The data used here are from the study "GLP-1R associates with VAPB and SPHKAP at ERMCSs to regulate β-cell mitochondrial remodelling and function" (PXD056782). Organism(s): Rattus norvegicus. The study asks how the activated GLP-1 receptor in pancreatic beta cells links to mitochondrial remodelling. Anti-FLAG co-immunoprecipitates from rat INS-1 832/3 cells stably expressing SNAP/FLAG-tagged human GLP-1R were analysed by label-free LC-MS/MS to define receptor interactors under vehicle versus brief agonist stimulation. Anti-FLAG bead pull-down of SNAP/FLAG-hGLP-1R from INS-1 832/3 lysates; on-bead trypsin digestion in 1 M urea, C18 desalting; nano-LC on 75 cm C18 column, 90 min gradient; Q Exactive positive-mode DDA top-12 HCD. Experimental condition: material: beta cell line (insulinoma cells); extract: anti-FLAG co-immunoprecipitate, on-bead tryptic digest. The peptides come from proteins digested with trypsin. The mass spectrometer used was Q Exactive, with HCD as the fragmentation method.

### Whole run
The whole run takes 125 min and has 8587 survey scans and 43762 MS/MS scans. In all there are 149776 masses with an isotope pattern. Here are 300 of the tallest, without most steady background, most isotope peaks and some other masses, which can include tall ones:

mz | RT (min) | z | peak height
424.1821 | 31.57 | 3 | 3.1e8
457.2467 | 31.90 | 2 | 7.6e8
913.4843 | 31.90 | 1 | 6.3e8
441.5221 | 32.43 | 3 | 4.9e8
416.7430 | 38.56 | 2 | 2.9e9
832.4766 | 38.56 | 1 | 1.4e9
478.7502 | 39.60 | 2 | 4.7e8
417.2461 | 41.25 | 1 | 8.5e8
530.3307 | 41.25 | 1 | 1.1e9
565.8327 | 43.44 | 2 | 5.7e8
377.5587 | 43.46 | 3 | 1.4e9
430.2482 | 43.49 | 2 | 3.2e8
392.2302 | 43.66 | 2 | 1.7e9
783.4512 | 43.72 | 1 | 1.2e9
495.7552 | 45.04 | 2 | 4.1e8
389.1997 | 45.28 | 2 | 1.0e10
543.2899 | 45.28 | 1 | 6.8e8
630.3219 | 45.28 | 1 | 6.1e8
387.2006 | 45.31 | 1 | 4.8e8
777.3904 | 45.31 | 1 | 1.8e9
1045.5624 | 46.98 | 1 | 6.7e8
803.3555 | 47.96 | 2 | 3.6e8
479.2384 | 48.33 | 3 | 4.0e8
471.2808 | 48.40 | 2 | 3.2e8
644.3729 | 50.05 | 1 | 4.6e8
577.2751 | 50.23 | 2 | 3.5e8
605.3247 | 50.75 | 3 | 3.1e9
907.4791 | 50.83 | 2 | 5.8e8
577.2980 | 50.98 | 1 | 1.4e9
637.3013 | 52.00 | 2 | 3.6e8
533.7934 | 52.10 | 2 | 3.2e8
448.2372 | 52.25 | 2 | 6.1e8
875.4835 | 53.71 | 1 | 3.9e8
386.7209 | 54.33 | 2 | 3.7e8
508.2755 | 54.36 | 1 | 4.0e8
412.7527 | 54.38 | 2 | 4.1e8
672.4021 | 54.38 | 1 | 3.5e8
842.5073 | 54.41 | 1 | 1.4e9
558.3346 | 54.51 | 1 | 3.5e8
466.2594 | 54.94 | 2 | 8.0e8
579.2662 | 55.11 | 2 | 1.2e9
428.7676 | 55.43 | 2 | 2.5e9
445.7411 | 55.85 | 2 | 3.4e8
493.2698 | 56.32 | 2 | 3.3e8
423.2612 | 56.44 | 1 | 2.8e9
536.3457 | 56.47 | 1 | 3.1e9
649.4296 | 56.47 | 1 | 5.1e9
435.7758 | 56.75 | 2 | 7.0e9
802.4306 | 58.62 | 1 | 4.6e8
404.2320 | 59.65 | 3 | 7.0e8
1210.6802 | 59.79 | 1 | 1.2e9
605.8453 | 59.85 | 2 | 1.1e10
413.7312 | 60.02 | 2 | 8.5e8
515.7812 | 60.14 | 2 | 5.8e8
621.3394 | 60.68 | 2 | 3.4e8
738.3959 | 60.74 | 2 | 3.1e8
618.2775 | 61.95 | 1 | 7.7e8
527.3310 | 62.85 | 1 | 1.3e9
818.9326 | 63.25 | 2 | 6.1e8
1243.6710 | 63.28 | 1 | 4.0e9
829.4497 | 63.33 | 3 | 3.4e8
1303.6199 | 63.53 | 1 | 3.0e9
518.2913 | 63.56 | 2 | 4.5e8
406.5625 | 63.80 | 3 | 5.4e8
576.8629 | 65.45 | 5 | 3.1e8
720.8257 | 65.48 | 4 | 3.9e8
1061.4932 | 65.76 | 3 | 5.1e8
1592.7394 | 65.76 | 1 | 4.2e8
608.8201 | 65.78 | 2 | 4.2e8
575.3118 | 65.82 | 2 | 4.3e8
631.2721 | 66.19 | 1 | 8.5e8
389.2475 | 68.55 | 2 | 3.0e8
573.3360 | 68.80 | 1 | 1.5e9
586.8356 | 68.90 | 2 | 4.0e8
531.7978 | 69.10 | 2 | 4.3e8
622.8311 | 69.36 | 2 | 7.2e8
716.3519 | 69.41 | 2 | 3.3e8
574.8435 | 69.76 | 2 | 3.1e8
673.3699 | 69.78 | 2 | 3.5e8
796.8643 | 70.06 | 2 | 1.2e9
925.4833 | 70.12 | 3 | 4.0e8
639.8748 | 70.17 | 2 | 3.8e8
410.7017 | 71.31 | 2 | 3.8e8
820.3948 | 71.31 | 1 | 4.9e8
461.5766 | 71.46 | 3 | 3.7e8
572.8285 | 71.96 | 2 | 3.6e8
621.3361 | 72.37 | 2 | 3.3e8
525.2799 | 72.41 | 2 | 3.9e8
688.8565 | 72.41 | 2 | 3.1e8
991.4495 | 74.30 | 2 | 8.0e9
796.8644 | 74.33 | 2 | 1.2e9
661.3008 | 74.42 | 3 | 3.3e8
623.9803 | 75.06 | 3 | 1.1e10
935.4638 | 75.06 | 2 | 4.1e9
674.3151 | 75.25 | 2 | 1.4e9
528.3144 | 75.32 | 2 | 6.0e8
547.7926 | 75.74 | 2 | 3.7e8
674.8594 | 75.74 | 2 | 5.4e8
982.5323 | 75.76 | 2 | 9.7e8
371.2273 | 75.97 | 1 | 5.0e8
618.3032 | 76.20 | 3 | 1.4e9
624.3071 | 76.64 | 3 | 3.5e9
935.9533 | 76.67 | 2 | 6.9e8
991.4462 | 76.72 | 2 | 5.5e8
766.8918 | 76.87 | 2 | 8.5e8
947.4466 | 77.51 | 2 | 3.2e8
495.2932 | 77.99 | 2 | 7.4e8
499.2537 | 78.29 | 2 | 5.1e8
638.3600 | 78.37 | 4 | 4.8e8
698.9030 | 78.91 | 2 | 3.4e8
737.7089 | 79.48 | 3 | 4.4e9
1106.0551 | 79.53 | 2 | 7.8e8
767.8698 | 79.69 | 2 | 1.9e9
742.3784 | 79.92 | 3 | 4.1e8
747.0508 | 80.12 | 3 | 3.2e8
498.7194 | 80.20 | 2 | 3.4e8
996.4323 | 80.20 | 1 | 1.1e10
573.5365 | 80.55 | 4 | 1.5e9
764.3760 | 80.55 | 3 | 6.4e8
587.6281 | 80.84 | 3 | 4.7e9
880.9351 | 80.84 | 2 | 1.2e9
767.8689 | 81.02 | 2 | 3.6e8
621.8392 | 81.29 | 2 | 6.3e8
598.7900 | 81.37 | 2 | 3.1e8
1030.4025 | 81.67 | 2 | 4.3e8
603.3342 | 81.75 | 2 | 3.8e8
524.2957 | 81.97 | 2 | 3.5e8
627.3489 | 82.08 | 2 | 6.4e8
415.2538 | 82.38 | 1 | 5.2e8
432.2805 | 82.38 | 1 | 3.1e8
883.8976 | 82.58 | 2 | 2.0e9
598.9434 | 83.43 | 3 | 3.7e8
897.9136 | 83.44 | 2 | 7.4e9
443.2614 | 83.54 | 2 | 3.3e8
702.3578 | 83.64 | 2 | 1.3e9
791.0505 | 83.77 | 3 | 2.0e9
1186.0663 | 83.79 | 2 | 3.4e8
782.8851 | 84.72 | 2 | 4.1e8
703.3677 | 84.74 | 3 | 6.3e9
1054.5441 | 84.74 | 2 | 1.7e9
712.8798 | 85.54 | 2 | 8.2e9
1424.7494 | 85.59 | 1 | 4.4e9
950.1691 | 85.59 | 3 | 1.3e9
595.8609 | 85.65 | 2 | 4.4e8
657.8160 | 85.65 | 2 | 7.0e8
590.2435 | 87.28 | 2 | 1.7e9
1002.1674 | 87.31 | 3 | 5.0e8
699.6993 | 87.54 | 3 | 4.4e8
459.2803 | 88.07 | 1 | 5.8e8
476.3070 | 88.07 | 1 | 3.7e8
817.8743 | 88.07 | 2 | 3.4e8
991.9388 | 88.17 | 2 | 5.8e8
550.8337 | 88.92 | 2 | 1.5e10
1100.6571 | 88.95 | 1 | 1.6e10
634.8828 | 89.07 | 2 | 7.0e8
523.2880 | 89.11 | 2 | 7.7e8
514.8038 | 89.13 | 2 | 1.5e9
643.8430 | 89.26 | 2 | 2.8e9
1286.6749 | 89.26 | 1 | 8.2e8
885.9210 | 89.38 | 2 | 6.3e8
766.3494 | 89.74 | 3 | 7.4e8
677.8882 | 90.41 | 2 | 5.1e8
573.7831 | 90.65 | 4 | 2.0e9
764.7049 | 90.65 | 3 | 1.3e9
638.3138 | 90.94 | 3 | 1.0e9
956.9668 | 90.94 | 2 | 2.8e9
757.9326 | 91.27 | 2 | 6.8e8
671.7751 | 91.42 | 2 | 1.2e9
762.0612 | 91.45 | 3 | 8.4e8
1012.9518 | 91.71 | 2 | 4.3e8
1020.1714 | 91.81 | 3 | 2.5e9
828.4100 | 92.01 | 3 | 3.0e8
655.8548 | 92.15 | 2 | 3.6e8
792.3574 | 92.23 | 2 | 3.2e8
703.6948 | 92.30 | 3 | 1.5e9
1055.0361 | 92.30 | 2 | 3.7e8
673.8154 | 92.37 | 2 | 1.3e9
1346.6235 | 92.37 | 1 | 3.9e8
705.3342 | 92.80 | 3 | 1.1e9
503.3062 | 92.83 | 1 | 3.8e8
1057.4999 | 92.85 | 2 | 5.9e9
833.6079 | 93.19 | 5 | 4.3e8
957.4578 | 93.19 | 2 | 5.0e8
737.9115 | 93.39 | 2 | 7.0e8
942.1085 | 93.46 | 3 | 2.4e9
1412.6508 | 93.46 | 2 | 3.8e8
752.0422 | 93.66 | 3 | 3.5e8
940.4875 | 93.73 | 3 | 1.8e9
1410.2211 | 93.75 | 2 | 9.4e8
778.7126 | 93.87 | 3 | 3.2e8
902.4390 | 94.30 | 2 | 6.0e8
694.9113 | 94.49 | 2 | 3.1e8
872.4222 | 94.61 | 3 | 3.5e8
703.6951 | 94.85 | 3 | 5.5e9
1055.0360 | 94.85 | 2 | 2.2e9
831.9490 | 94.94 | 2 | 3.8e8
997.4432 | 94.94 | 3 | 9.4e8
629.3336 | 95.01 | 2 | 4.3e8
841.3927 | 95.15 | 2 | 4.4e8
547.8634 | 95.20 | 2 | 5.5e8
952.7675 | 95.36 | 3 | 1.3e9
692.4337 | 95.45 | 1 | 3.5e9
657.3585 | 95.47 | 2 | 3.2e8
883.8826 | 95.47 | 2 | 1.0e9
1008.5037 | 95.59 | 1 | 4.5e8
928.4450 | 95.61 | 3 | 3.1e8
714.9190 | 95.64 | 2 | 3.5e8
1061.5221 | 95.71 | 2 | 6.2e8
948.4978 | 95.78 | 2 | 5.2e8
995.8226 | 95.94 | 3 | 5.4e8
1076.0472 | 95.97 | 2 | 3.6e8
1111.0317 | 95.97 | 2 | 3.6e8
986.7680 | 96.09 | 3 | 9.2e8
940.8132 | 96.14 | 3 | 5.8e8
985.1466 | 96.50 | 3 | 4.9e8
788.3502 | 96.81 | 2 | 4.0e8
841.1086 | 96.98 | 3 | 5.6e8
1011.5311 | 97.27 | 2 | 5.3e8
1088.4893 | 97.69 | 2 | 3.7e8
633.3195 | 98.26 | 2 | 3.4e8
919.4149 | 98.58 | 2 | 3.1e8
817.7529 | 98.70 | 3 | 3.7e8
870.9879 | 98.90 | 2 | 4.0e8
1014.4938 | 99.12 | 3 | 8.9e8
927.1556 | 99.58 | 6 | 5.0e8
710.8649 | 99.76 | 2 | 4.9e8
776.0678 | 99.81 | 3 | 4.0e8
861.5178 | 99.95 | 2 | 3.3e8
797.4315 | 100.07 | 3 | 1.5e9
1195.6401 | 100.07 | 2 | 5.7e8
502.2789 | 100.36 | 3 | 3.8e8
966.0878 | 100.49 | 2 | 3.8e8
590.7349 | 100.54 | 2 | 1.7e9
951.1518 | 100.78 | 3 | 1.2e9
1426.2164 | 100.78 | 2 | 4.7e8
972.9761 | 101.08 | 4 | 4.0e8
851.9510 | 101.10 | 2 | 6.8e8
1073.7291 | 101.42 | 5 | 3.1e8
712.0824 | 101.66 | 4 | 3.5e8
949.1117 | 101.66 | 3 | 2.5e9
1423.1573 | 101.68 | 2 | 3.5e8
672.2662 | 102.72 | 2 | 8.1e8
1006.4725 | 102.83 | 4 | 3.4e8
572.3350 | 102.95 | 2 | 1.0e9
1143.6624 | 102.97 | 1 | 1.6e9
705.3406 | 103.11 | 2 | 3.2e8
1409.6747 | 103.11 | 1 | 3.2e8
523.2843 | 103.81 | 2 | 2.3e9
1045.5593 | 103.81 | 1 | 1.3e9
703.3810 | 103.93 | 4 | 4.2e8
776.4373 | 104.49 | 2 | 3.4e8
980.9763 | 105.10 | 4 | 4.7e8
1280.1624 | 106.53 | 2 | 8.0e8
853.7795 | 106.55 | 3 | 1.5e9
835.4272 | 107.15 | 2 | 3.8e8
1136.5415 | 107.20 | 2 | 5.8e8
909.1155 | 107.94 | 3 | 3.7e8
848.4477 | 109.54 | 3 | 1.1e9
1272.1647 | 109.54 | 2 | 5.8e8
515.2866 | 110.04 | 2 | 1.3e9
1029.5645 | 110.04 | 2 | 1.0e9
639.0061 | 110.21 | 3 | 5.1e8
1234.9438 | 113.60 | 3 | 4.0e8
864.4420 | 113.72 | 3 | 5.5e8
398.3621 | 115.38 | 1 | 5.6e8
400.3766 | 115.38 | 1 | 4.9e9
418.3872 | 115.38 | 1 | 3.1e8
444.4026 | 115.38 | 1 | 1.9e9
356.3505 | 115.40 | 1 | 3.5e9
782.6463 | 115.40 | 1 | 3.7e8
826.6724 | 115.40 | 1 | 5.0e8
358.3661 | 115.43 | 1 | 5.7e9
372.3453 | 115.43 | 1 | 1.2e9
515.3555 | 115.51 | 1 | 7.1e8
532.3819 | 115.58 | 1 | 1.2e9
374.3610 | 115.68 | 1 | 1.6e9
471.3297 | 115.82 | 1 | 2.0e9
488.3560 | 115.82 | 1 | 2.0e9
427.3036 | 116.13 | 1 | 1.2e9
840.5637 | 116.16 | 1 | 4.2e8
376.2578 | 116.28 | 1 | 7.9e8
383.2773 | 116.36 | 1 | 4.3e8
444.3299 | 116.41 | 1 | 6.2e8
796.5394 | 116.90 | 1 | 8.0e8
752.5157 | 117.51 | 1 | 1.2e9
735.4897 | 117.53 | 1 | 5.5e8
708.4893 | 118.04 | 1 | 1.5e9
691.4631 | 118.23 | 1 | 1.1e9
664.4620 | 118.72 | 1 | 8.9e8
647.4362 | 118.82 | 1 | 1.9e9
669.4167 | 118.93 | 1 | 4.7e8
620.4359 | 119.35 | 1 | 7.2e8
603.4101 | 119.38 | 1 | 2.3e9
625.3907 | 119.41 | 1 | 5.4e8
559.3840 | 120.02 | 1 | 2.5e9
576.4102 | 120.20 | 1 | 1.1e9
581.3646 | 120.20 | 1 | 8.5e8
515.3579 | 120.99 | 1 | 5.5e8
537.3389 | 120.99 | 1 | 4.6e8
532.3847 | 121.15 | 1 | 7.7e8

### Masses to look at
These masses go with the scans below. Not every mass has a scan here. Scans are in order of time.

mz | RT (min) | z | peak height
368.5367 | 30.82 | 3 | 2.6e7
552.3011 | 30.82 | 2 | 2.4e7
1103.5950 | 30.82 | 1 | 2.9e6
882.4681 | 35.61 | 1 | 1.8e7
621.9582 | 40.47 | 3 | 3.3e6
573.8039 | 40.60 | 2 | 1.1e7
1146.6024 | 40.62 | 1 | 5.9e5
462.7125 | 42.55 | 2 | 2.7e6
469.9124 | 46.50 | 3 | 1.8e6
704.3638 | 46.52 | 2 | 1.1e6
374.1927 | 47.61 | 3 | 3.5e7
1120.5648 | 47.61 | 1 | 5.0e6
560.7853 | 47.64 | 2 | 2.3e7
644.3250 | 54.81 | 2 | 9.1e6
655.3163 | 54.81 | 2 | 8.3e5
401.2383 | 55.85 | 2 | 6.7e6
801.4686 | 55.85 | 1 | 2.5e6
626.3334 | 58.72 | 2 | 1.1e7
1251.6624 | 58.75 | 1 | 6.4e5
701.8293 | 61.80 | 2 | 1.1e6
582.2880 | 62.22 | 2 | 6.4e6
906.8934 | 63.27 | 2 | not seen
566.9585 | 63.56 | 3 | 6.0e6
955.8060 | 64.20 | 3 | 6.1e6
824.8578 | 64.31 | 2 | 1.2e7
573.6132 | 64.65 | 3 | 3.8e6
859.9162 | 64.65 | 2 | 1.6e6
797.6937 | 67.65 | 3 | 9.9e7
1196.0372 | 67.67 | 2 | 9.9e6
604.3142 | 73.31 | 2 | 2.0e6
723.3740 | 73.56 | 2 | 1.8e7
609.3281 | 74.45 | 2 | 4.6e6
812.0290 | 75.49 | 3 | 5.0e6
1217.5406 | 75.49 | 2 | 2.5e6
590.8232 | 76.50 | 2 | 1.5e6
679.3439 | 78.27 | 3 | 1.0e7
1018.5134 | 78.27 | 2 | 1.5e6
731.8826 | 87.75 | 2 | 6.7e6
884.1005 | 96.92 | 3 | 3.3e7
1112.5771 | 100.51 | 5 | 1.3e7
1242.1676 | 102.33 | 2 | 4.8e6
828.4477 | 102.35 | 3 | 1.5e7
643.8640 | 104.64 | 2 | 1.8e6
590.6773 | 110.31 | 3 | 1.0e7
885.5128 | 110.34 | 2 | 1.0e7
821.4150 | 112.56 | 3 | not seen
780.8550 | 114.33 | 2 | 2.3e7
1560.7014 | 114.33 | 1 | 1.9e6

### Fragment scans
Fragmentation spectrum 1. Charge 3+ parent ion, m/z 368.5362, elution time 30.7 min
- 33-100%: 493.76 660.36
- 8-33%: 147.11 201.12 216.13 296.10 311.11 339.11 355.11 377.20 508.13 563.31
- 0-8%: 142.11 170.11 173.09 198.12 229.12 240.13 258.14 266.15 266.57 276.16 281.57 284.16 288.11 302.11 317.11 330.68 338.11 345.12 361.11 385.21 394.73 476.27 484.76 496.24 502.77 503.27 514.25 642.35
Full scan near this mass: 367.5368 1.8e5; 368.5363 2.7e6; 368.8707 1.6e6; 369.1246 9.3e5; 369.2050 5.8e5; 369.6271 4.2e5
Peak assignments:
* 147.11 = y1 +K
* 276.16 = y2 +E
* 377.20 = y3 +T
* 476.27 = y4 +V
* 563.31 = y5 +S
* 660.36 = y6 +P
* 330.68 = y6^2
* 394.73 = y7^2 +K
* 502.77 = y9^2 +ES
* 229.12 = b2 +VE
* 258.14 = y2-H2O
* 642.35 = y6-H2O
* 493.76 = y9-H2O^2
* 201.12 = a2
* 198.12 = int. SK-H2O
* 216.13 = int. SK
* 266.15 = int. PSV-H2O
* 284.16 = int. PSV
* 385.21 = int. PSVT
* 514.25 = int. PSVTE
* 503.27 = y9^2 13C
Proposed sequence: VESKPSVTEK
Estimated probability: 99%

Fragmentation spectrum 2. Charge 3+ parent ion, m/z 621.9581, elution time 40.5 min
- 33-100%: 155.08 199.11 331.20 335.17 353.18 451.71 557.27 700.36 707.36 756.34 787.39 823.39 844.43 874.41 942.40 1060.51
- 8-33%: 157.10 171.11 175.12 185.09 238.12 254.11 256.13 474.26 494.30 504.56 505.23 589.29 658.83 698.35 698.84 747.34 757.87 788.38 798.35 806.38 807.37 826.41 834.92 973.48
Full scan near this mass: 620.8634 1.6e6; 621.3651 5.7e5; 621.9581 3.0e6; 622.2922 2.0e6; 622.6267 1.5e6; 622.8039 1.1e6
Peak assignments:
* 331.20 = y3 +PSK
* 798.35 = y7
* 942.40 = y9 +GS
* 756.34 = y15^2
* 155.08 = b2 +PG
* 353.18 = b4 +PT
* 823.39 = b9
* 157.10 = y3-H2O^2
* 844.43 = y9-H3PO4
* 658.83 = y14-H3PO4^2
* 707.36 = y15-H3PO4^2
* 747.34 = y15-H2O^2
* 834.92 = y18-H3PO4^2
* 335.17 = b4-H2O
* 589.29 = p-H3PO4^3
* 171.11 = int. PT-CO
* 185.09 = int. PS
* 199.11 = int. PT
* 238.12 = int. GPT-H2O
* 256.13 = int. GPT
Proposed sequence: PGPTPSATNVGSSGRS[Phospho]PSK
Estimated probability: 80%
Could also be: PGPTPSATNVGSSGRSPS[Phospho]K (confidence 10%); PGPTPSATNVGSS[Phospho]GRSPSK (confidence 5%)

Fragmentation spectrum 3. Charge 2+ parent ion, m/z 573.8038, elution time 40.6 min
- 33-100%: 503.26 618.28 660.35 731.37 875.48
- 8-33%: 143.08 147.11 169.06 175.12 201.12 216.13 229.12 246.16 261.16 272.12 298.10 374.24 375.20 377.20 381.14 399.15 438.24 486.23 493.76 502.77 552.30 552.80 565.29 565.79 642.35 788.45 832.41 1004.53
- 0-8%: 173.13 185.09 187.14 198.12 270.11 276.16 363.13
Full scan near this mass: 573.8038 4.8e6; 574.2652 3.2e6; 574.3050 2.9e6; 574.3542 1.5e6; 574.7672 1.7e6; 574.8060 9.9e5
Relative to scan 1, this peptide measures about 43.01 Da heavier. The peaks in common include that scan's y1, y2, y3, y6 and y9^2. Shifted by that mass: scan 1's b2 to 272.12.
Peak assignments:
* 147.11 = y1 +K
* 276.16 = y2 +E
* 377.20 = y3 +T
* 660.35 = y6 +PSV
* 788.45 = y7 +K
* 875.48 = y8 +S
* 438.24 = y8^2
* 1004.53 = y9 +E
* 502.77 = y9^2
* 143.08 = b1 +[Carbamyl]-V
* 272.12 = b2 +E
* 642.35 = y6-H2O
* 493.76 = y9-H2O^2
* 565.29 = p-NH3^2
* 173.13 = int. VT-CO
* 185.09 = int. PS
* 198.12 = int. SK-H2O
* 201.12 = int. VT
* 216.13 = int. SK
* 565.79 = p-NH3^2 13C
Proposed sequence: [Carbamyl]-VESKPSVTEK
Estimated probability: 85%

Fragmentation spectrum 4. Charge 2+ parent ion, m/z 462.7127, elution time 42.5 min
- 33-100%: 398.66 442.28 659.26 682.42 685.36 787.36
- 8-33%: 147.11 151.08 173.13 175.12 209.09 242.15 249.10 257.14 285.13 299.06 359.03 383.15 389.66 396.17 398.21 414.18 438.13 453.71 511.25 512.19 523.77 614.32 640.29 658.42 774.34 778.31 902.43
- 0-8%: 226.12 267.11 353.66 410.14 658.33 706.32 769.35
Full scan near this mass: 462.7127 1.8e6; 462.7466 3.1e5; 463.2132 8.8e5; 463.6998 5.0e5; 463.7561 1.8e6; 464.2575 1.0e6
Peak assignments: nothing assigned
Proposed sequence: unidentified

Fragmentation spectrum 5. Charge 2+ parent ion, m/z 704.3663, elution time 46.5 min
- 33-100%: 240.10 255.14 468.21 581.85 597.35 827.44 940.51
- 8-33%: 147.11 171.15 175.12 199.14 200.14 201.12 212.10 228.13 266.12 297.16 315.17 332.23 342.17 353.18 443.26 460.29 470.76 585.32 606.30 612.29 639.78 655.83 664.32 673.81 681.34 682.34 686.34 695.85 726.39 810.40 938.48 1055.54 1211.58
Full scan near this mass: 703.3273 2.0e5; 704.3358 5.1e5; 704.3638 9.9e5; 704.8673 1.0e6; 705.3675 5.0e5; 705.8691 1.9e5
Peak assignments:
* 147.11 = y1 +K
* 332.23 = y3 +GK
* 460.29 = y4 +Q
* 597.35 = y5 +H
* 726.39 = y6 +E
* 827.44 = y7 +T
* 940.51 = y8 +L
* 470.76 = y8^2
* 1055.54 = y9 +D
* 240.10 = b2 +[Gln->pyro-Glu]-QQ
* 353.18 = b3 +L
* 468.21 = b4 +D
* 682.34 = b6 +LT
* 443.26 = y4-NH3
* 212.10 = a2
* 695.85 = p-NH3^2
* 266.12 = int. HQ
Proposed sequence: [Gln->pyro-Glu]-QQLDLTEHQGKK
Estimated probability: 99%

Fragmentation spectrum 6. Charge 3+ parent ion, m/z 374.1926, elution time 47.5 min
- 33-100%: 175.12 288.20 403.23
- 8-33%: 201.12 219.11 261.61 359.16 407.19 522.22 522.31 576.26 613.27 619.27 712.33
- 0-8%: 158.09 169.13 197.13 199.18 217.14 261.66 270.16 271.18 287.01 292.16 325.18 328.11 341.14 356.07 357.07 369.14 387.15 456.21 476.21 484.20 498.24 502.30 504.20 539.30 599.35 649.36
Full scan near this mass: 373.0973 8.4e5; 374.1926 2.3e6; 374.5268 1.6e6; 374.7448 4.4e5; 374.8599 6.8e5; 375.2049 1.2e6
Peak assignments:
* 175.12 = y1 +R
* 288.20 = y2 +L
* 403.23 = y3 +D
* 502.30 = y4 +V
* 599.35 = y5 +P
* 292.16 = b2 +YK
* 407.19 = b3 +D
* 522.22 = b4 +D
* 261.61 = b4^2
* 619.27 = b5 +P
* 158.09 = y1-NH3
* 271.18 = y2-NH3
* 169.13 = int. PV-CO
* 197.13 = int. PV
* 328.11 = int. DDP
* 359.16 = int. KDD
* 456.21 = int. KDDP
Proposed sequence: YKDDPVDLR
Estimated probability: 99%

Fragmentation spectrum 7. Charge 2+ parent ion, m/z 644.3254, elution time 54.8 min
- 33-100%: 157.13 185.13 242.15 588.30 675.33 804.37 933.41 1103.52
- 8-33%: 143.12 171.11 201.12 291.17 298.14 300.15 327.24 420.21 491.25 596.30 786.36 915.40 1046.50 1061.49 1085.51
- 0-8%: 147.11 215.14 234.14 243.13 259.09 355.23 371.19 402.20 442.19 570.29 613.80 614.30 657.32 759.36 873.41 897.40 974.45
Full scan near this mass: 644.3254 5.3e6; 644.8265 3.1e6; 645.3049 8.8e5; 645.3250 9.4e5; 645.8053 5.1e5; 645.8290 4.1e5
Peak assignments:
* 147.11 = y1 +K
* 234.14 = y2 +S
* 291.17 = y3 +G
* 420.21 = y4 +E
* 491.25 = y5 +A
* 588.30 = y6 +P
* 675.33 = y7 +S
* 804.37 = y8 +E
* 933.41 = y9 +E
* 1046.50 = y10 +L
* 1103.52 = y11 +G
* 185.13 = b2 +AL
* 242.15 = b3 +G
* 355.23 = b4 +L
* 402.20 = y4-H2O
* 570.29 = y6-H2O
* 657.32 = y7-H2O
* 786.36 = y8-H2O
* 915.40 = y9-H2O
* 1085.51 = y11-H2O
* 157.13 = a2
* 327.24 = a4
* 143.12 = int. LG-CO
* 171.11 = int. LG
* 259.09 = int. EE
* 298.14 = int. PAE
* 300.15 = int. GLE
* 442.19 = int. PAEGS
Proposed sequence: ALGLEESPAEGSK
Estimated probability: 99%

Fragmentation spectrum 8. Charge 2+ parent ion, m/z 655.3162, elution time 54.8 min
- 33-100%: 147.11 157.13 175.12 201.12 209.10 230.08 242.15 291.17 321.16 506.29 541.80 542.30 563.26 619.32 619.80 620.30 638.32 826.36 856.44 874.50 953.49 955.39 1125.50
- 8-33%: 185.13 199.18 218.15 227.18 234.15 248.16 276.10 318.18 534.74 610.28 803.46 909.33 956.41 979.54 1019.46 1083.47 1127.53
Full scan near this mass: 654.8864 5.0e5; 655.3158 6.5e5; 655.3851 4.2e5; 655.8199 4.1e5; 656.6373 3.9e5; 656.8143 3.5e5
Against scan 7, this peptide measures about 21.98 Da heavier. The peaks in common include that scan's b2, b3, y1, y2 and y3. Shifted by that mass: that scan's y6 to 610.28, y8 to 826.36, y9 to 955.39, y11 to 1125.50.
Peak assignments:
* 147.11 = y1 +K
* 234.15 = y2 +S
* 291.17 = y3 +G
* 610.28 = y6 +PAE[Cation:Na]
* 826.36 = y8 +ES
* 955.39 = y9 +E
* 534.74 = y10^2 +L
* 1125.50 = y11 +G
* 563.26 = y11^2
* 619.80 = y12^2 +L
* 185.13 = b2 +AL
* 242.15 = b3 +G
* 1019.46 = b10
* 157.13 = a2
* 620.30 = y12^2 13C
Proposed sequence: ALGLEESPAEGSK, carrying a sodium ion in place of a proton (+21.982 Da) at an undetermined site
Estimated probability: 90%

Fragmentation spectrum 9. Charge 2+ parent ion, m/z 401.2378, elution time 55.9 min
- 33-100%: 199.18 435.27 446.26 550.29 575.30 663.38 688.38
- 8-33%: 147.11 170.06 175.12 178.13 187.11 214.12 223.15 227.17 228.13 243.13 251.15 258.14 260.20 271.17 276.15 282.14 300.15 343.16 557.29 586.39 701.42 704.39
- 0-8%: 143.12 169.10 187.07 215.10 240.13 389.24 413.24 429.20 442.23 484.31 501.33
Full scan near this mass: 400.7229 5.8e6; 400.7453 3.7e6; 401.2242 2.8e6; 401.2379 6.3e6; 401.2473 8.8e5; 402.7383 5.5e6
Peak assignments:
* 147.11 = y1 +K
* 276.15 = y2 +E
* 389.24 = y3 +L
* 446.26 = y4 +G
* 575.30 = y5 +E
* 688.38 = y6 +L
* 227.17 = b2 +IL
* 413.24 = b4 +EG
* 258.14 = y2-H2O
* 557.29 = y5-H2O
* 199.18 = a2
* 187.07 = int. EG
* 243.13 = int. LE
* 282.14 = int. LEG-H2O
* 300.15 = int. LEG
* 429.20 = int. EGLE
Proposed sequence: ILEGLEK
Estimated probability: 98%

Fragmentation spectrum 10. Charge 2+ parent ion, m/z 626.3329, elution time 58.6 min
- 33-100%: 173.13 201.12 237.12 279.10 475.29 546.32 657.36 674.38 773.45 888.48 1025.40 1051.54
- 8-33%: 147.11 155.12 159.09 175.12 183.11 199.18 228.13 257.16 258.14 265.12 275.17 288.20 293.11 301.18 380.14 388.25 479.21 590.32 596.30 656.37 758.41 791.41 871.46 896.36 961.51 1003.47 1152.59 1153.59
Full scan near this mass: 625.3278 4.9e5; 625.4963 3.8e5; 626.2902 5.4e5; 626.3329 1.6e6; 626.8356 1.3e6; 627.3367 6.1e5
Peak assignments:
* 147.11 = y1 +K
* 275.17 = y2 +Q
* 388.25 = y3 +L
* 475.29 = y4 +S
* 546.32 = y5 +A
* 674.38 = y6 +Q
* 773.45 = y7 +V
* 888.48 = y8 +D
* 1051.54 = y9 +Y
* 1152.59 = y10 +T
* 201.12 = b2 +VT
* 479.21 = b4 +YD
* 257.16 = y2-H2O
* 258.14 = y2-NH3
* 656.37 = y6-H2O
* 657.36 = y6-NH3
* 871.46 = y8-NH3
* 183.11 = b2-H2O
* 173.13 = a2
* 228.13 = int. VQ
* 237.12 = int. TY-CO
* 265.12 = int. TY
* 279.10 = int. YD
* 380.14 = int. TYD
* 1153.59 = y10 13C
Proposed sequence: VTYDVQASLQK
Estimated probability: 99%

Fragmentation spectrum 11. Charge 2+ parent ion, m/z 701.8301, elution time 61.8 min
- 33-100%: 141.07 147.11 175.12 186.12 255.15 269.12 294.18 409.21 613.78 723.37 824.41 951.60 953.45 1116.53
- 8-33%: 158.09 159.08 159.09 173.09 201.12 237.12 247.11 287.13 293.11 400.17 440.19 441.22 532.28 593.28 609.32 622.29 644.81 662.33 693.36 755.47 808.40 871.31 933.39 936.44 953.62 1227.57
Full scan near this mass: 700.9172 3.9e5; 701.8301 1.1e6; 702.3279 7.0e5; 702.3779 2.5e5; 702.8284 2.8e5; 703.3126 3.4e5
Peak assignments:
* 147.11 = y1 +K
* 294.18 = y2 +F
* 409.21 = y3 +D
* 609.32 = y5 +SL
* 723.37 = y6 +N
* 824.41 = y7 +T
* 953.45 = y8 +E
* 1116.53 = y9 +Y
* 159.08 = b2 +GT
* 287.13 = b3 +Q
* 936.44 = y8-NH3
* 1227.57 = y10-NH3
* 613.78 = y10-H2O^2
* 141.07 = b2-H2O
* 269.12 = b3-H2O
* 201.12 = int. SL
* 293.11 = int. YE
Proposed sequence: GTQYETNSLDFK
Estimated probability: 99%

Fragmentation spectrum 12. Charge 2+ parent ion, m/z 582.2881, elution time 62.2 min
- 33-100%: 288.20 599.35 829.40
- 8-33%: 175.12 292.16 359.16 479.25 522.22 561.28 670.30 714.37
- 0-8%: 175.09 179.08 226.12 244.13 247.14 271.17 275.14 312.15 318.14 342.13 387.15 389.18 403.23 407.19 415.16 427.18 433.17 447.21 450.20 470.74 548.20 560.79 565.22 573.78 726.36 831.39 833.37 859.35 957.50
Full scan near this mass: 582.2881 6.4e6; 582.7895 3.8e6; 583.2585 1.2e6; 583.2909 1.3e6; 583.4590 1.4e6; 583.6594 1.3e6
Against scan 6, this peptide measures about 43.01 Da heavier. The peaks in common include scan 6's y1, y2, y3 and y5. Moved by the same mass: scan 6's b3 to 450.20, b4 to 565.22.
Peak assignments:
* 175.12 = y1 +R
* 288.20 = y2 +L
* 403.23 = y3 +D
* 599.35 = y5 +PV
* 714.37 = y6 +D
* 829.40 = y7 +D
* 957.50 = y8 +K
* 479.25 = y8^2
* 450.20 = b3 +[Carbamyl]-YKD
* 565.22 = b4 +D
* 271.17 = y2-NH3
* 470.74 = y8-NH3^2
* 318.14 = b2-NH3
* 433.17 = b3-NH3
* 548.20 = b4-NH3
* 859.35 = b7-NH3
* 179.08 = a1
* 573.78 = p-NH3^2
* 244.13 = int. KD
* 312.15 = int. DPV
* 359.16 = int. KDD
* 427.18 = int. DDPV
Proposed sequence: [Carbamyl]-YKDDPVDLR
Estimated probability: 85%

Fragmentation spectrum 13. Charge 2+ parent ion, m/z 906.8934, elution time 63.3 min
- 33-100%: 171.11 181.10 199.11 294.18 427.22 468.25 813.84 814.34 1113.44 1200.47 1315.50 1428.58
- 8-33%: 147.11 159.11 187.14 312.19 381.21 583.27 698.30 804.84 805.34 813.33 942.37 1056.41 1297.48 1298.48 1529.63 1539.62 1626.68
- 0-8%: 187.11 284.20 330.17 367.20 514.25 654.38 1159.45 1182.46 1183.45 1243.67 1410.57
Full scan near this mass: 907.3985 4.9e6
Peak assignments:
* 147.11 = y1 +K
* 294.18 = y2 +F
* 381.21 = y3 +S
* 468.25 = y4 +S
* 583.27 = y5 +D
* 698.30 = y6 +D
* 813.33 = y7 +D
* 942.37 = y8 +E
* 1056.41 = y9 +N
* 1113.44 = y10 +G
* 1200.47 = y11 +S
* 1315.50 = y12 +D
* 1428.58 = y13 +I
* 1529.63 = y14 +T
* 1626.68 = y15 +P
* 813.84 = y15^2
* 187.11 = b2 +SV
* 1182.46 = y11-H2O
* 1183.45 = y11-NH3
* 1297.48 = y12-H2O
* 1298.48 = y12-NH3
* 1410.57 = y13-H2O
* 804.84 = y15-H2O^2
* 805.34 = y15-NH3^2
* 367.20 = b4-H2O
* 159.11 = a2
* 171.11 = int. PT-CO
* 181.10 = int. PT-H2O
* 199.11 = int. PT
* 312.19 = int. PTI
* 330.17 = int. TID
* 427.22 = int. PTID
* 514.25 = int. PTIDS
* 814.34 = y15^2 13C
Proposed sequence: SVPTIDSGNEDDDSSFK
Estimated probability: 99%

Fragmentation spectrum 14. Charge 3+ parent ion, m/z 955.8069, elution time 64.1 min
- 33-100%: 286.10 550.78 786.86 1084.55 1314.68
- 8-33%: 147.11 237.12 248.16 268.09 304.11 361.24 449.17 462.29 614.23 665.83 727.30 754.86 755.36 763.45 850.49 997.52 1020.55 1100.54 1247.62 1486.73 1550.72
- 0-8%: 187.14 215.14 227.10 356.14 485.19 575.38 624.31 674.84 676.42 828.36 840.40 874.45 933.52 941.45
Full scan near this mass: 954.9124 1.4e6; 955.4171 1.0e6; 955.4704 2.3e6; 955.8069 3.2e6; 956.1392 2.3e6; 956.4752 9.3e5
Peak assignments: nothing assigned
Proposed sequence: no peptide assigned

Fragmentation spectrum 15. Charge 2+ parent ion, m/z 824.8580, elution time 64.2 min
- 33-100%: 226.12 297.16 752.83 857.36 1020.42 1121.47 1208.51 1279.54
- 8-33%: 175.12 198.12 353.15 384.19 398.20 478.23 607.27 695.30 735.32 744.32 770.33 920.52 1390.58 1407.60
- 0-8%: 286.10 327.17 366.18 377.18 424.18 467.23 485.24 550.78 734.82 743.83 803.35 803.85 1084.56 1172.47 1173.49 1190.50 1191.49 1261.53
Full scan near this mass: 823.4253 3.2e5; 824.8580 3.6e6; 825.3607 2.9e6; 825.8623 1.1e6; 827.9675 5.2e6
Peak assignments:
* 175.12 = y1 +R
* 377.18 = y3 +SD
* 478.23 = y4 +T
* 607.27 = y5 +E
* 770.33 = y6 +Y
* 857.36 = y7 +S
* 1020.42 = y8 +Y
* 1121.47 = y9 +T
* 1208.51 = y10 +S
* 1279.54 = y11 +A
* 1407.60 = y12 +Q
* 752.83 = y13^2 +P
* 1190.50 = y10-H2O
* 1191.49 = y10-NH3
* 1261.53 = y11-H2O
* 1390.58 = y12-NH3
* 695.30 = y12-H2O^2
* 743.83 = y13-H2O^2
* 744.32 = y13-NH3^2
* 353.15 = b3-NH3
* 424.18 = b4-NH3
* 198.12 = int. PQ-CO
* 226.12 = int. PQ
* 297.16 = int. PQA
* 384.19 = int. PQAS
* 485.24 = int. PQAST
Proposed sequence: [Carbamyl]-TPQASTYSYETSDR
Estimated probability: 75%

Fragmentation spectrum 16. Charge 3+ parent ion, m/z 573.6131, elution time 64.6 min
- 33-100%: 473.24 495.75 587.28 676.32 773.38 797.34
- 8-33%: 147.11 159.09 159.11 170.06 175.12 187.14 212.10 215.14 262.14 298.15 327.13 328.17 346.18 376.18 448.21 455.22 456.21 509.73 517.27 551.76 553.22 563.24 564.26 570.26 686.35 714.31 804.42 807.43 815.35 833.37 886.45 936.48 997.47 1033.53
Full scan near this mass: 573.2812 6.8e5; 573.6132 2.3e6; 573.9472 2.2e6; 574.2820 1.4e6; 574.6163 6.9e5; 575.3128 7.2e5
Peak assignments:
* 147.11 = y1 +K
* 262.14 = y2 +D
* 376.18 = y3 +N
* 473.24 = y4 +P
* 587.28 = y5 +N
* 686.35 = y6 +V
* 773.38 = y7 +S
* 833.37 = b7
* 455.22 = y4-H2O
* 456.21 = y4-NH3
* 570.26 = y5-NH3
* 714.31 = b6-H2O
* 815.35 = b7-H2O
* 187.14 = int. TI-CO
* 212.10 = int. NP
* 215.14 = int. TI
* 327.13 = int. PND
* 328.17 = int. PFT-H2O
* 346.18 = int. PFT
Proposed sequence: EDDKPFTISVNPNDK
Estimated probability: 99%

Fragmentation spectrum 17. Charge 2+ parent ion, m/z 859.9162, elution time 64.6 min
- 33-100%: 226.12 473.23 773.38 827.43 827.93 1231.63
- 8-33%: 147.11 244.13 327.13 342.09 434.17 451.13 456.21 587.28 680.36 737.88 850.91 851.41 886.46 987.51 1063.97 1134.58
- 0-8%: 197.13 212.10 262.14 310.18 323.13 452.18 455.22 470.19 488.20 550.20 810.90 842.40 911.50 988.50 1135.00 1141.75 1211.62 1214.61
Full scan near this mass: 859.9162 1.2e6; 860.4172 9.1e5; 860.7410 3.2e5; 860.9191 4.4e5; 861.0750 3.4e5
The same neutral mass as scan 16, at another charge and at about the same time. The peaks in common include scan 16's y1, y2, y4, y5 and y7.
Peak assignments:
* 147.11 = y1 +K
* 262.14 = y2 +D
* 473.23 = y4 +PN
* 587.28 = y5 +N
* 773.38 = y7 +SV
* 886.46 = y8 +I
* 987.51 = y9 +T
* 1134.58 = y10 +F
* 1231.63 = y11 +P
* 680.36 = y12^2 +K
* 737.88 = y13^2 +D
* 488.20 = b4
* 244.13 = y2-H2O
* 455.22 = y4-H2O
* 456.21 = y4-NH3
* 1214.61 = y11-NH3
* 342.09 = b3-H2O
* 470.19 = b4-H2O
* 850.91 = p-H2O^2
* 851.41 = p-NH3^2
* 212.10 = int. NP
* 327.13 = int. PND
Proposed sequence: EDDKPFTISVNPNDK
Estimated probability: 99%

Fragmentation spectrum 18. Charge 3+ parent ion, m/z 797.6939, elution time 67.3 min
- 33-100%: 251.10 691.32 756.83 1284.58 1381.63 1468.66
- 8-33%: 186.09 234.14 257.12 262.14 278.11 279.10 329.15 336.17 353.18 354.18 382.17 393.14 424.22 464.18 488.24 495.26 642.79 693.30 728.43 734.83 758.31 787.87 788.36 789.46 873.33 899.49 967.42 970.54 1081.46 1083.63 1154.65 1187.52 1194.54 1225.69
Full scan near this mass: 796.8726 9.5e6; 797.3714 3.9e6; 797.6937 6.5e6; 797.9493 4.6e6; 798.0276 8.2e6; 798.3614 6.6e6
Peak assignments:
* 234.14 = y2 +SK
* 1187.52 = y10
* 1284.58 = y11 +P
* 642.79 = y11^2
* 1381.63 = y12 +P
* 691.32 = y12^2
* 1468.66 = y13 +S
* 734.83 = y13^2
* 279.10 = b2 +DY
* 393.14 = b3 +N
* 464.18 = b4 +A
* 251.10 = a2
* 186.09 = int. NA
* 278.11 = int. YN
Proposed sequence: DYNASASTISPPSSMEEDKFSK
Estimated probability: 90%

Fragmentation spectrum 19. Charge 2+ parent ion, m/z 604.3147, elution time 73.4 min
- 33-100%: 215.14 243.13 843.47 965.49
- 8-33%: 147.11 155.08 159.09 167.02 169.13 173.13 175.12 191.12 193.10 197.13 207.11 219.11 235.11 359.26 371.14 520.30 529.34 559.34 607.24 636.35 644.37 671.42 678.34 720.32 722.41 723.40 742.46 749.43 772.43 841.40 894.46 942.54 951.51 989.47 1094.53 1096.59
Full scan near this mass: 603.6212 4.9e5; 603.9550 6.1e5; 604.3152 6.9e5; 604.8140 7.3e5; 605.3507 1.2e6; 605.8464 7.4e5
Peak assignments:
* 147.11 = y1 +K
* 359.26 = y3 +LV
* 559.34 = y5 +AE
* 722.41 = y6 +Y
* 894.46 = y8 +GD
* 965.49 = y9 +A
* 1094.53 = y10 +E
* 243.13 = b2 +LE
* 720.32 = b7
* 215.14 = a2
Proposed sequence: LEAGDYAELVK
Estimated probability: 99%

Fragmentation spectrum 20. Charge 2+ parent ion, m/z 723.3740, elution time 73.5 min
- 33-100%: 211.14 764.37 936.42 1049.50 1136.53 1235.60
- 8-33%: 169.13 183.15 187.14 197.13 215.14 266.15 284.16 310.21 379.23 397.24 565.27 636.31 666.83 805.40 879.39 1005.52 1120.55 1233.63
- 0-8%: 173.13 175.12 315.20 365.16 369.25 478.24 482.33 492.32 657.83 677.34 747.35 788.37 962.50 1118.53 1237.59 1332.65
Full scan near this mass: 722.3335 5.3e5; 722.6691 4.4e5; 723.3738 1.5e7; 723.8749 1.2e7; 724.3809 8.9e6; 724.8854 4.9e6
Peak assignments:
* 175.12 = y1 +R
* 365.16 = y3 +SC
* 478.24 = y4 +I
* 565.27 = y5 +S
* 636.31 = y6 +A
* 764.37 = y7 +Q
* 879.39 = y8 +D
* 936.42 = y9 +G
* 1049.50 = y10 +L
* 1136.53 = y11 +S
* 1235.60 = y12 +V
* 1332.65 = y13 +P
* 666.83 = y13^2
* 211.14 = b2 +LP
* 310.21 = b3 +V
* 397.24 = b4 +S
* 747.35 = y7-NH3
* 1118.53 = y11-H2O
* 657.83 = y13-H2O^2
* 379.23 = b4-H2O
* 492.32 = b5-H2O
* 183.15 = a2
* 369.25 = a4
* 169.13 = int. PV-CO
* 197.13 = int. PV
* 266.15 = int. PVS-H2O
* 284.16 = int. PVS
Proposed sequence: LPVSLGDQASISCR
Estimated probability: 99%

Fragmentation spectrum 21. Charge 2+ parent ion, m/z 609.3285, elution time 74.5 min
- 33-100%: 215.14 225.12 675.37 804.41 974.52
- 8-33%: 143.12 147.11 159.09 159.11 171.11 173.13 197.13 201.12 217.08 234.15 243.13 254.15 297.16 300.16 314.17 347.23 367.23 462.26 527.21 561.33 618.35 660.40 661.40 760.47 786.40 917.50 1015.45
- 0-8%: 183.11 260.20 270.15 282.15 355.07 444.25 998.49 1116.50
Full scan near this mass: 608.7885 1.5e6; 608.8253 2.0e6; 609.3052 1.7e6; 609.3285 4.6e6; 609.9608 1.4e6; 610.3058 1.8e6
Peak assignments:
* 147.11 = y1 +K
* 260.20 = y2 +L
* 347.23 = y3 +S
* 462.26 = y4 +D
* 561.33 = y5 +V
* 618.35 = y6 +G
* 675.37 = y7 +G
* 804.41 = y8 +E
* 917.50 = y9 +L
* 974.52 = y10 +G
* 243.13 = b2 +EL
* 300.16 = b3 +G
* 444.25 = y4-H2O
* 786.40 = y8-H2O
* 225.12 = b2-H2O
* 282.15 = b3-H2O
* 215.14 = a2
* 143.12 = int. LG-CO
* 171.11 = int. LG
* 173.13 = int. SL-CO
* 183.11 = int. SL-H2O
* 201.12 = int. SL
Proposed sequence: ELGLEGGVDSLK isolated at M+1
Estimated probability: 99%

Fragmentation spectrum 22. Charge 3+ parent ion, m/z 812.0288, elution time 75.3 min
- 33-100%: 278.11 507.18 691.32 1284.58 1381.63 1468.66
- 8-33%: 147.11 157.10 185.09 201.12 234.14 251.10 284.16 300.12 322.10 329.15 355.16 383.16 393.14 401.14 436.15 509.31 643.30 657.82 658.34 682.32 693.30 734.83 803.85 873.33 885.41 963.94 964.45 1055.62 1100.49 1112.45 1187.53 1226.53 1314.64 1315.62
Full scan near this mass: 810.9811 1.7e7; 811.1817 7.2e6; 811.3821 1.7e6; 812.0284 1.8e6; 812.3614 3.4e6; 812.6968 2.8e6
Against scan 18, the neutral mass is about 43.00 Da heavier. The peaks in common include that scan's y2, y10, y11, y12, y12^2, y13 and y13^2. Shifted by that mass: that scan's b2 to 322.10, b3 to 436.15, b4 to 507.18.
Peak assignments:
* 147.11 = y1 +K
* 234.14 = y2 +S
* 509.31 = y4 +KF
* 1100.49 = y9
* 1187.53 = y10 +S
* 1284.58 = y11 +P
* 1381.63 = y12 +P
* 691.32 = y12^2
* 1468.66 = y13 +S
* 734.83 = y13^2
* 885.41 = y16^2 +STI
* 964.45 = y18^2 +SA
* 322.10 = b2 +[Carbamyl]-DY
* 436.15 = b3 +N
* 507.18 = b4 +A
* 682.32 = y12-H2O^2
* 157.10 = int. SP-CO
* 185.09 = int. SP
* 201.12 = int. IS
* 278.11 = int. YN
Proposed sequence: [Carbamyl]-DYNASASTISPPSSMEEDKFSK
Estimated probability: 90%

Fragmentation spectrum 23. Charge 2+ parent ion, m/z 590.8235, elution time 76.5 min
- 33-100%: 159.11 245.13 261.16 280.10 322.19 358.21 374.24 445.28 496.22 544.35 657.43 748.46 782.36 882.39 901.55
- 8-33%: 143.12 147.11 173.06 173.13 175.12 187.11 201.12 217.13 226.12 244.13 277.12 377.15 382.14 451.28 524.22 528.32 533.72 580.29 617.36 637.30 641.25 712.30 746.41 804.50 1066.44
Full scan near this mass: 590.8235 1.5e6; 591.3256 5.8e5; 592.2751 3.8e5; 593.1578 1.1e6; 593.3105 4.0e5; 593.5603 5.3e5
Peak assignments: nothing assigned
Proposed sequence: no peptide assigned

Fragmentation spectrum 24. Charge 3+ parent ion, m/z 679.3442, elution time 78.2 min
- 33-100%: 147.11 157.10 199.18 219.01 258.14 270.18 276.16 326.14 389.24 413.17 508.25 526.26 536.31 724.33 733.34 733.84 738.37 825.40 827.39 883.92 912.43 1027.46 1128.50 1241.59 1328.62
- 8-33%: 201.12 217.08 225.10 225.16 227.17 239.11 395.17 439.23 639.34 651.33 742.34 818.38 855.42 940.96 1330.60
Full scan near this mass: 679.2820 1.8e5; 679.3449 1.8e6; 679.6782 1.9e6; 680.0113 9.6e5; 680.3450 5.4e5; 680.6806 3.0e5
Peak assignments:
* 147.11 = y1 +K
* 276.16 = y2 +E
* 389.24 = y3 +L
* 536.31 = y4 +F
* 651.33 = y5 +D
* 738.37 = y6 +S
* 825.40 = y7 +S
* 912.43 = y8 +S
* 1027.46 = y9 +D
* 1128.50 = y10 +T
* 1241.59 = y11 +L
* 1328.62 = y12 +S
* 733.34 = y13^2 +H
* 827.39 = y15^2 +ST
* 883.92 = y16^2 +I
* 157.10 = b2 +GV
* 270.18 = b3 +I
* 258.14 = y2-H2O
* 724.33 = y13-H2O^2
* 818.38 = y15-H2O^2
* 199.18 = int. II-CO
* 201.12 = int. IS
* 217.08 = int. TD
* 225.10 = int. HS
* 227.17 = int. II
* 239.11 = int. TH
* 326.14 = int. STH
* 413.17 = int. STHS
* 439.23 = int. ISTH
* 733.84 = y13^2 13C
Proposed sequence: GVIISTHSLTDSSSDFLEK
Estimated probability: 99%

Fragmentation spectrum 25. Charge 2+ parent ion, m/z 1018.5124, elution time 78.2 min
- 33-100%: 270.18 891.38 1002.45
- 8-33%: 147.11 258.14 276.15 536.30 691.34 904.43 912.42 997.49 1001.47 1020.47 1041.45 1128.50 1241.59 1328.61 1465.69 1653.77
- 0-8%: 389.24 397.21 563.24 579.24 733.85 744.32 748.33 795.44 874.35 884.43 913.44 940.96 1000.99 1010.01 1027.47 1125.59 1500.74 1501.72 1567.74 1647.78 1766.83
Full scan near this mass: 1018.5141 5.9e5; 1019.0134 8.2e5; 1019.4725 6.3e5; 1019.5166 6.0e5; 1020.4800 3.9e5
The same neutral mass as scan 24, at another charge and at about the same time. The peaks in common include that scan's y2, y3, y4, y8, y9, y10, y11 and y12.
Peak assignments:
* 147.11 = y1 +K
* 276.15 = y2 +E
* 389.24 = y3 +L
* 536.30 = y4 +F
* 912.42 = y8
* 1027.47 = y9 +D
* 1128.50 = y10 +T
* 1241.59 = y11 +L
* 1328.61 = y12 +S
* 1465.69 = y13 +H
* 1653.77 = y15 +ST
* 1766.83 = y16 +I
* 270.18 = b3 +GVI
* 795.44 = b8
* 1500.74 = b15
* 1647.78 = b16 +F
* 258.14 = y2-H2O
* 1010.01 = p-NH3^2
Proposed sequence: GVIISTHSLTDSSSDFLEK
Estimated probability: 99%

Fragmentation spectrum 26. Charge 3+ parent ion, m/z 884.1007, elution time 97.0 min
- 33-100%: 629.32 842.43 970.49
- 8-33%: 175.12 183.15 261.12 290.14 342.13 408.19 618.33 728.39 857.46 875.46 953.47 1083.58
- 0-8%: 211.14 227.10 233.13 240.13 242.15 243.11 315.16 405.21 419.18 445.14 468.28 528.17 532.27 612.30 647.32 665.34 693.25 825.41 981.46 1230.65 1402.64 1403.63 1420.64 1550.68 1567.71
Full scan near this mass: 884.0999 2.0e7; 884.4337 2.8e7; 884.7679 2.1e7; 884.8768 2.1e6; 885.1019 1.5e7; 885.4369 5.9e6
Peak assignments:
* 175.12 = y1 +R
* 290.14 = y2 +D
* 419.18 = y3 +E
* 532.27 = y4 +L
* 629.32 = y5 +P
* 315.16 = y5^2
* 728.39 = y6 +V
* 842.43 = y7 +N
* 970.49 = y8 +Q
* 1083.58 = y9 +I
* 1230.65 = y10 +F
* 875.46 = b7
* 1420.64 = b12
* 1567.71 = b13 +F
* 612.30 = y5-NH3
* 825.41 = y7-NH3
* 953.47 = y8-NH3
* 240.13 = b2-H2O
* 647.32 = b5-H2O
* 857.46 = b7-H2O
* 1550.68 = b13-NH3
* 183.15 = int. PI-CO
* 211.14 = int. PI
* 227.10 = int. PE
* 233.13 = int. PY-CO
* 242.15 = int. IQ
* 243.11 = int. QN
* 261.12 = int. PY
* 342.13 = int. PED
* 408.19 = int. PYF
* 445.14 = int. PEDC
* 618.33 = int. PYFPI
* 693.25 = int. PEDCTF
Proposed sequence: EKPYFPIPEDCTFIQNVPLEDR
Estimated probability: 99%

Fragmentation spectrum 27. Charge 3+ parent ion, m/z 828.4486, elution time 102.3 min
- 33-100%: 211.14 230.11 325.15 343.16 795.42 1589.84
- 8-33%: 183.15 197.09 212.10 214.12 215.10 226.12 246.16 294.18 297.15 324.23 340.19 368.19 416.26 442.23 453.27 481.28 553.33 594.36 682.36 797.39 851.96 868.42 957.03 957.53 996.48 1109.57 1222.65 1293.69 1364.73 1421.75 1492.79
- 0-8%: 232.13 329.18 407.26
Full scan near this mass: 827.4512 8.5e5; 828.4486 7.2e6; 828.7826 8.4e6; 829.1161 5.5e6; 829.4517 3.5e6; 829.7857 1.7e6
Peak assignments:
* 246.16 = y2 +AR
* 416.26 = y4 +GL
* 553.33 = y5 +H
* 682.36 = y6 +E
* 797.39 = y7 +D
* 868.42 = y8 +A
* 996.48 = y9 +Q
* 1109.57 = y10 +L
* 1222.65 = y11 +L
* 1293.69 = y12 +A
* 1364.73 = y13 +A
* 1421.75 = y14 +G
* 1492.79 = y15 +A
* 1589.84 = y16 +P
* 795.42 = y16^2
* 851.96 = y17^2 +L
* 957.03 = y19^2 +PL
* 215.10 = b2 +[Acetyl]-AT
* 343.16 = b3 +Q
* 442.23 = b4 +V
* 197.09 = b2-H2O
* 325.15 = b3-H2O
* 183.15 = int. PL-CO
* 211.14 = int. PL
* 212.10 = int. TQ-H2O
* 226.12 = int. PAG
* 230.11 = int. TQ
* 297.15 = int. PAGA
* 324.23 = int. PLL
* 329.18 = int. TQV
* 340.19 = int. EPL
* 368.19 = int. PAGAA
* 481.28 = int. PAGAAL
* 957.53 = y19^2 13C
Proposed sequence: [Acetyl]-ATQVEPLLPAGAALLQADEHGLAR
Estimated probability: 99%

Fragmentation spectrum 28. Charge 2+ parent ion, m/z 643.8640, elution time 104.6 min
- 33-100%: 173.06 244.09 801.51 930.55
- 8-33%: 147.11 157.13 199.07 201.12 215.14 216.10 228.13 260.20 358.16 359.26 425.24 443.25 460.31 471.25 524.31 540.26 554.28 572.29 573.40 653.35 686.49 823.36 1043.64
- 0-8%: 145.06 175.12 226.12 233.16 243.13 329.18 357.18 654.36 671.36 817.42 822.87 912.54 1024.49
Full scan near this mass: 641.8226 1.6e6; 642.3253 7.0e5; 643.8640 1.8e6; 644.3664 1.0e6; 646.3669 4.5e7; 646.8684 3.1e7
Peak assignments:
* 147.11 = y1 +K
* 260.20 = y2 +L
* 359.26 = y3 +V
* 460.31 = y4 +T
* 573.40 = y5 +I
* 801.51 = y7 +DI
* 930.55 = y8 +E
* 1043.64 = y9 +I
* 173.06 = b2 +DG
* 244.09 = b3 +A
* 357.18 = b4 +I
* 912.54 = y8-H2O
* 145.06 = a2
* 216.10 = a3
* 329.18 = a4
* 201.12 = int. TV
* 215.14 = int. IT
* 243.13 = int. IE
* 358.16 = int. IED
* 443.25 = int. DIIT
Proposed sequence: DGAIEDIITVLK
Estimated probability: 99%

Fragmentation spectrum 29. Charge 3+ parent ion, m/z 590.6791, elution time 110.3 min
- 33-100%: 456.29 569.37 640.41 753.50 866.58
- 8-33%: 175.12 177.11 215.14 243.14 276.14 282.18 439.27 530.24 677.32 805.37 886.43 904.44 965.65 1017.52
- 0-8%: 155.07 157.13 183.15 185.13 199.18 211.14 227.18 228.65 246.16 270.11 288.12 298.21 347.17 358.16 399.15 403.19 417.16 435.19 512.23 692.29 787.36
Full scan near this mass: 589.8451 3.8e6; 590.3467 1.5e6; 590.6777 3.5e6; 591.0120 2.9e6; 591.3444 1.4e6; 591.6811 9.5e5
Peak assignments:
* 175.12 = y1 +R
* 246.16 = y2 +A
* 456.29 = y4 +PL
* 228.65 = y4^2
* 569.37 = y5 +L
* 640.41 = y6 +A
* 753.50 = y7 +L
* 866.58 = y8 +L
* 965.65 = y9 +V
* 243.14 = b2 +LE
* 358.16 = b3 +D
* 530.24 = b5 +TA
* 677.32 = b6 +F
* 805.37 = b7 +Q
* 904.44 = b8 +V
* 1017.52 = b9 +L
* 439.27 = y4-NH3
* 512.23 = b5-H2O
* 787.36 = b7-H2O
* 886.43 = b8-H2O
* 215.14 = a2
* 157.13 = int. LA-CO
* 183.15 = int. LP-CO
* 185.13 = int. LA
* 199.18 = int. LL-CO
* 211.14 = int. LP
* 227.18 = int. LL
* 270.11 = int. DTA-H2O
* 276.14 = int. FQ
* 282.18 = int. ALP
* 288.12 = int. DTA
* 298.21 = int. LLA
* 347.17 = int. AFQ
* 417.16 = int. EDTA
* 435.19 = int. DTAF
Proposed sequence: LEDTAFQVLLALPLAR
Estimated probability: 99%

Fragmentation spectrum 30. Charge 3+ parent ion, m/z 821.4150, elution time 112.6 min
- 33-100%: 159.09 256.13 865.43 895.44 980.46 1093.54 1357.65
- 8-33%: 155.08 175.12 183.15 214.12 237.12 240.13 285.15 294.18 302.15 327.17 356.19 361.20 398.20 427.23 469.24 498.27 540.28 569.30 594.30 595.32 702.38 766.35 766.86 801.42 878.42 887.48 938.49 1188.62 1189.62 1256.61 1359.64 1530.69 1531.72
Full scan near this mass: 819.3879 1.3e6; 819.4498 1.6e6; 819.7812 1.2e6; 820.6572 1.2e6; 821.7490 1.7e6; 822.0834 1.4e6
Peak assignments:
* 175.12 = y1 +R
* 361.20 = y2 +W
* 865.43 = y6
* 980.46 = y7 +D
* 1093.54 = y8 +L
* 1256.61 = y9 +Y
* 1357.65 = y10 +T
* 155.08 = b2 +GP
* 302.15 = b3 +F
* 595.32 = b6 +PPV
* 895.44 = b8 +WN
* 878.42 = b8-NH3
* 1188.62 = b11-H2O
* 294.18 = int. PPV
* 594.30 = int. PPVWN
* 159.09 = imm(W)
* 1189.62 = b11-H2O 13C
Proposed sequence: GPFPPVWNPITYLDYNNLWR
Estimated probability: 99%

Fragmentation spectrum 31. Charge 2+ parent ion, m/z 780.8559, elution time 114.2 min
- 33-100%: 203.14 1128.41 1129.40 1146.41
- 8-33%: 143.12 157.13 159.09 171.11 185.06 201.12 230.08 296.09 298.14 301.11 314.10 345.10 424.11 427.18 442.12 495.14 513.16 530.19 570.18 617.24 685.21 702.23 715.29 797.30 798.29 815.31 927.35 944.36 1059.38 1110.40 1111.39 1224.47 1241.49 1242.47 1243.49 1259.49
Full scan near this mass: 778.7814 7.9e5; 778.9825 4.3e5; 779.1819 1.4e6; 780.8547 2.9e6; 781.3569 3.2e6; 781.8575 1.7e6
Peak assignments:
* 203.14 = y2 +AL
* 230.08 = b2 +DN
* 345.10 = b3 +D
* 530.19 = b6 +GGA
* 702.23 = b8 +GD
* 815.31 = b9 +L
* 944.36 = b10 +E
* 1059.38 = b11 +D
* 1146.41 = b12 +S
* 1259.49 = b13 +L
* 442.12 = b5-NH3
* 513.16 = b6-NH3
* 570.18 = b7-NH3
* 797.30 = b9-H2O
* 798.29 = b9-NH3
* 1128.41 = b12-H2O
* 1241.49 = b13-H2O
* 1242.47 = b13-NH3
* 143.12 = int. VA-CO
* 171.11 = int. VA
* 201.12 = int. SL
* 301.11 = int. DGGA
* 1129.40 = b12-H2O 13C
Proposed sequence: DNDGGAGDLEDSLVAL
Estimated probability: 99%

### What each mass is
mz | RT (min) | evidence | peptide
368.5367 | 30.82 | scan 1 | VESKPSVTEK
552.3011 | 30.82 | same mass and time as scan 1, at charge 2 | VESKPSVTEK
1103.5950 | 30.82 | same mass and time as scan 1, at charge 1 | VESKPSVTEK
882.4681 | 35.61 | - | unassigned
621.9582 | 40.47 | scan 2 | PGPTPSATNVGSSGRS[Phospho]PSK (site uncertain)
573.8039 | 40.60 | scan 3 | [Carbamyl]-VESKPSVTEK
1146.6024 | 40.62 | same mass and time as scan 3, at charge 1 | [Carbamyl]-VESKPSVTEK
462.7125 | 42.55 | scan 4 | unassigned
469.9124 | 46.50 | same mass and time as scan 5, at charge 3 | [Gln->pyro-Glu]-QQLDLTEHQGKK
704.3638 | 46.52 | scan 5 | [Gln->pyro-Glu]-QQLDLTEHQGKK
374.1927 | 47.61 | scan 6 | YKDDPVDLR
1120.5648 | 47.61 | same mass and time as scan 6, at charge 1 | YKDDPVDLR
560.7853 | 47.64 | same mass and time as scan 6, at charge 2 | YKDDPVDLR
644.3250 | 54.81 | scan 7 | ALGLEESPAEGSK
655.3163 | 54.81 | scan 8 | ALGLEESPAEGSK + a sodium ion in place of a proton (+21.982 Da) (site open)
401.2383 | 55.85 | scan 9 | ILEGLEK
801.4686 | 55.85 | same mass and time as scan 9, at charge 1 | ILEGLEK
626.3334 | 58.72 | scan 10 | VTYDVQASLQK
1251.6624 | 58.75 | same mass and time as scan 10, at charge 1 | VTYDVQASLQK
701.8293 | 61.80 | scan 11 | GTQYETNSLDFK
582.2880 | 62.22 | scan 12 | [Carbamyl]-YKDDPVDLR
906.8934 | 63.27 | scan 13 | SVPTIDSGNEDDDSSFK
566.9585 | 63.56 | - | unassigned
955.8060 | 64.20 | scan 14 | unassigned
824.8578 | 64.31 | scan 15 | [Carbamyl]-TPQASTYSYETSDR (uncertain)
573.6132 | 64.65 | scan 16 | EDDKPFTISVNPNDK
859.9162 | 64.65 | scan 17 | EDDKPFTISVNPNDK
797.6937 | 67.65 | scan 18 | DYNASASTISPPSSMEEDKFSK
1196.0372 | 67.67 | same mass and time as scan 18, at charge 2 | DYNASASTISPPSSMEEDKFSK
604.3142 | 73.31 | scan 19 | LEAGDYAELVK
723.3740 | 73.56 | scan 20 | LPVSLGDQASISCR
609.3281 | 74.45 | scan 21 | ELGLEGGVDSLK isolated at M+1
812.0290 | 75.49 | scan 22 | [Carbamyl]-DYNASASTISPPSSMEEDKFSK
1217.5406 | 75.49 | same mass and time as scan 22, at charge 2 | [Carbamyl]-DYNASASTISPPSSMEEDKFSK
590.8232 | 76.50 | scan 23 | unassigned
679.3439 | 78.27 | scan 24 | GVIISTHSLTDSSSDFLEK
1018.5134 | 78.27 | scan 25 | GVIISTHSLTDSSSDFLEK
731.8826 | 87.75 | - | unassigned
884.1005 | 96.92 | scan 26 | EKPYFPIPEDCTFIQNVPLEDR
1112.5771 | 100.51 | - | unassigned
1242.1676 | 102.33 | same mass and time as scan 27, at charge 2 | [Acetyl]-ATQVEPLLPAGAALLQADEHGLAR
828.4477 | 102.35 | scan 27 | [Acetyl]-ATQVEPLLPAGAALLQADEHGLAR
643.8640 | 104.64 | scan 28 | DGAIEDIITVLK
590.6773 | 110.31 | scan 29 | LEDTAFQVLLALPLAR
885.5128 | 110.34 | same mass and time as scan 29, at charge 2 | LEDTAFQVLLALPLAR
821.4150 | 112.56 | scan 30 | GPFPPVWNPITYLDYNNLWR
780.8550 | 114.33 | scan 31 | DNDGGAGDLEDSLVAL
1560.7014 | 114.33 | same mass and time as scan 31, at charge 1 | DNDGGAGDLEDSLVAL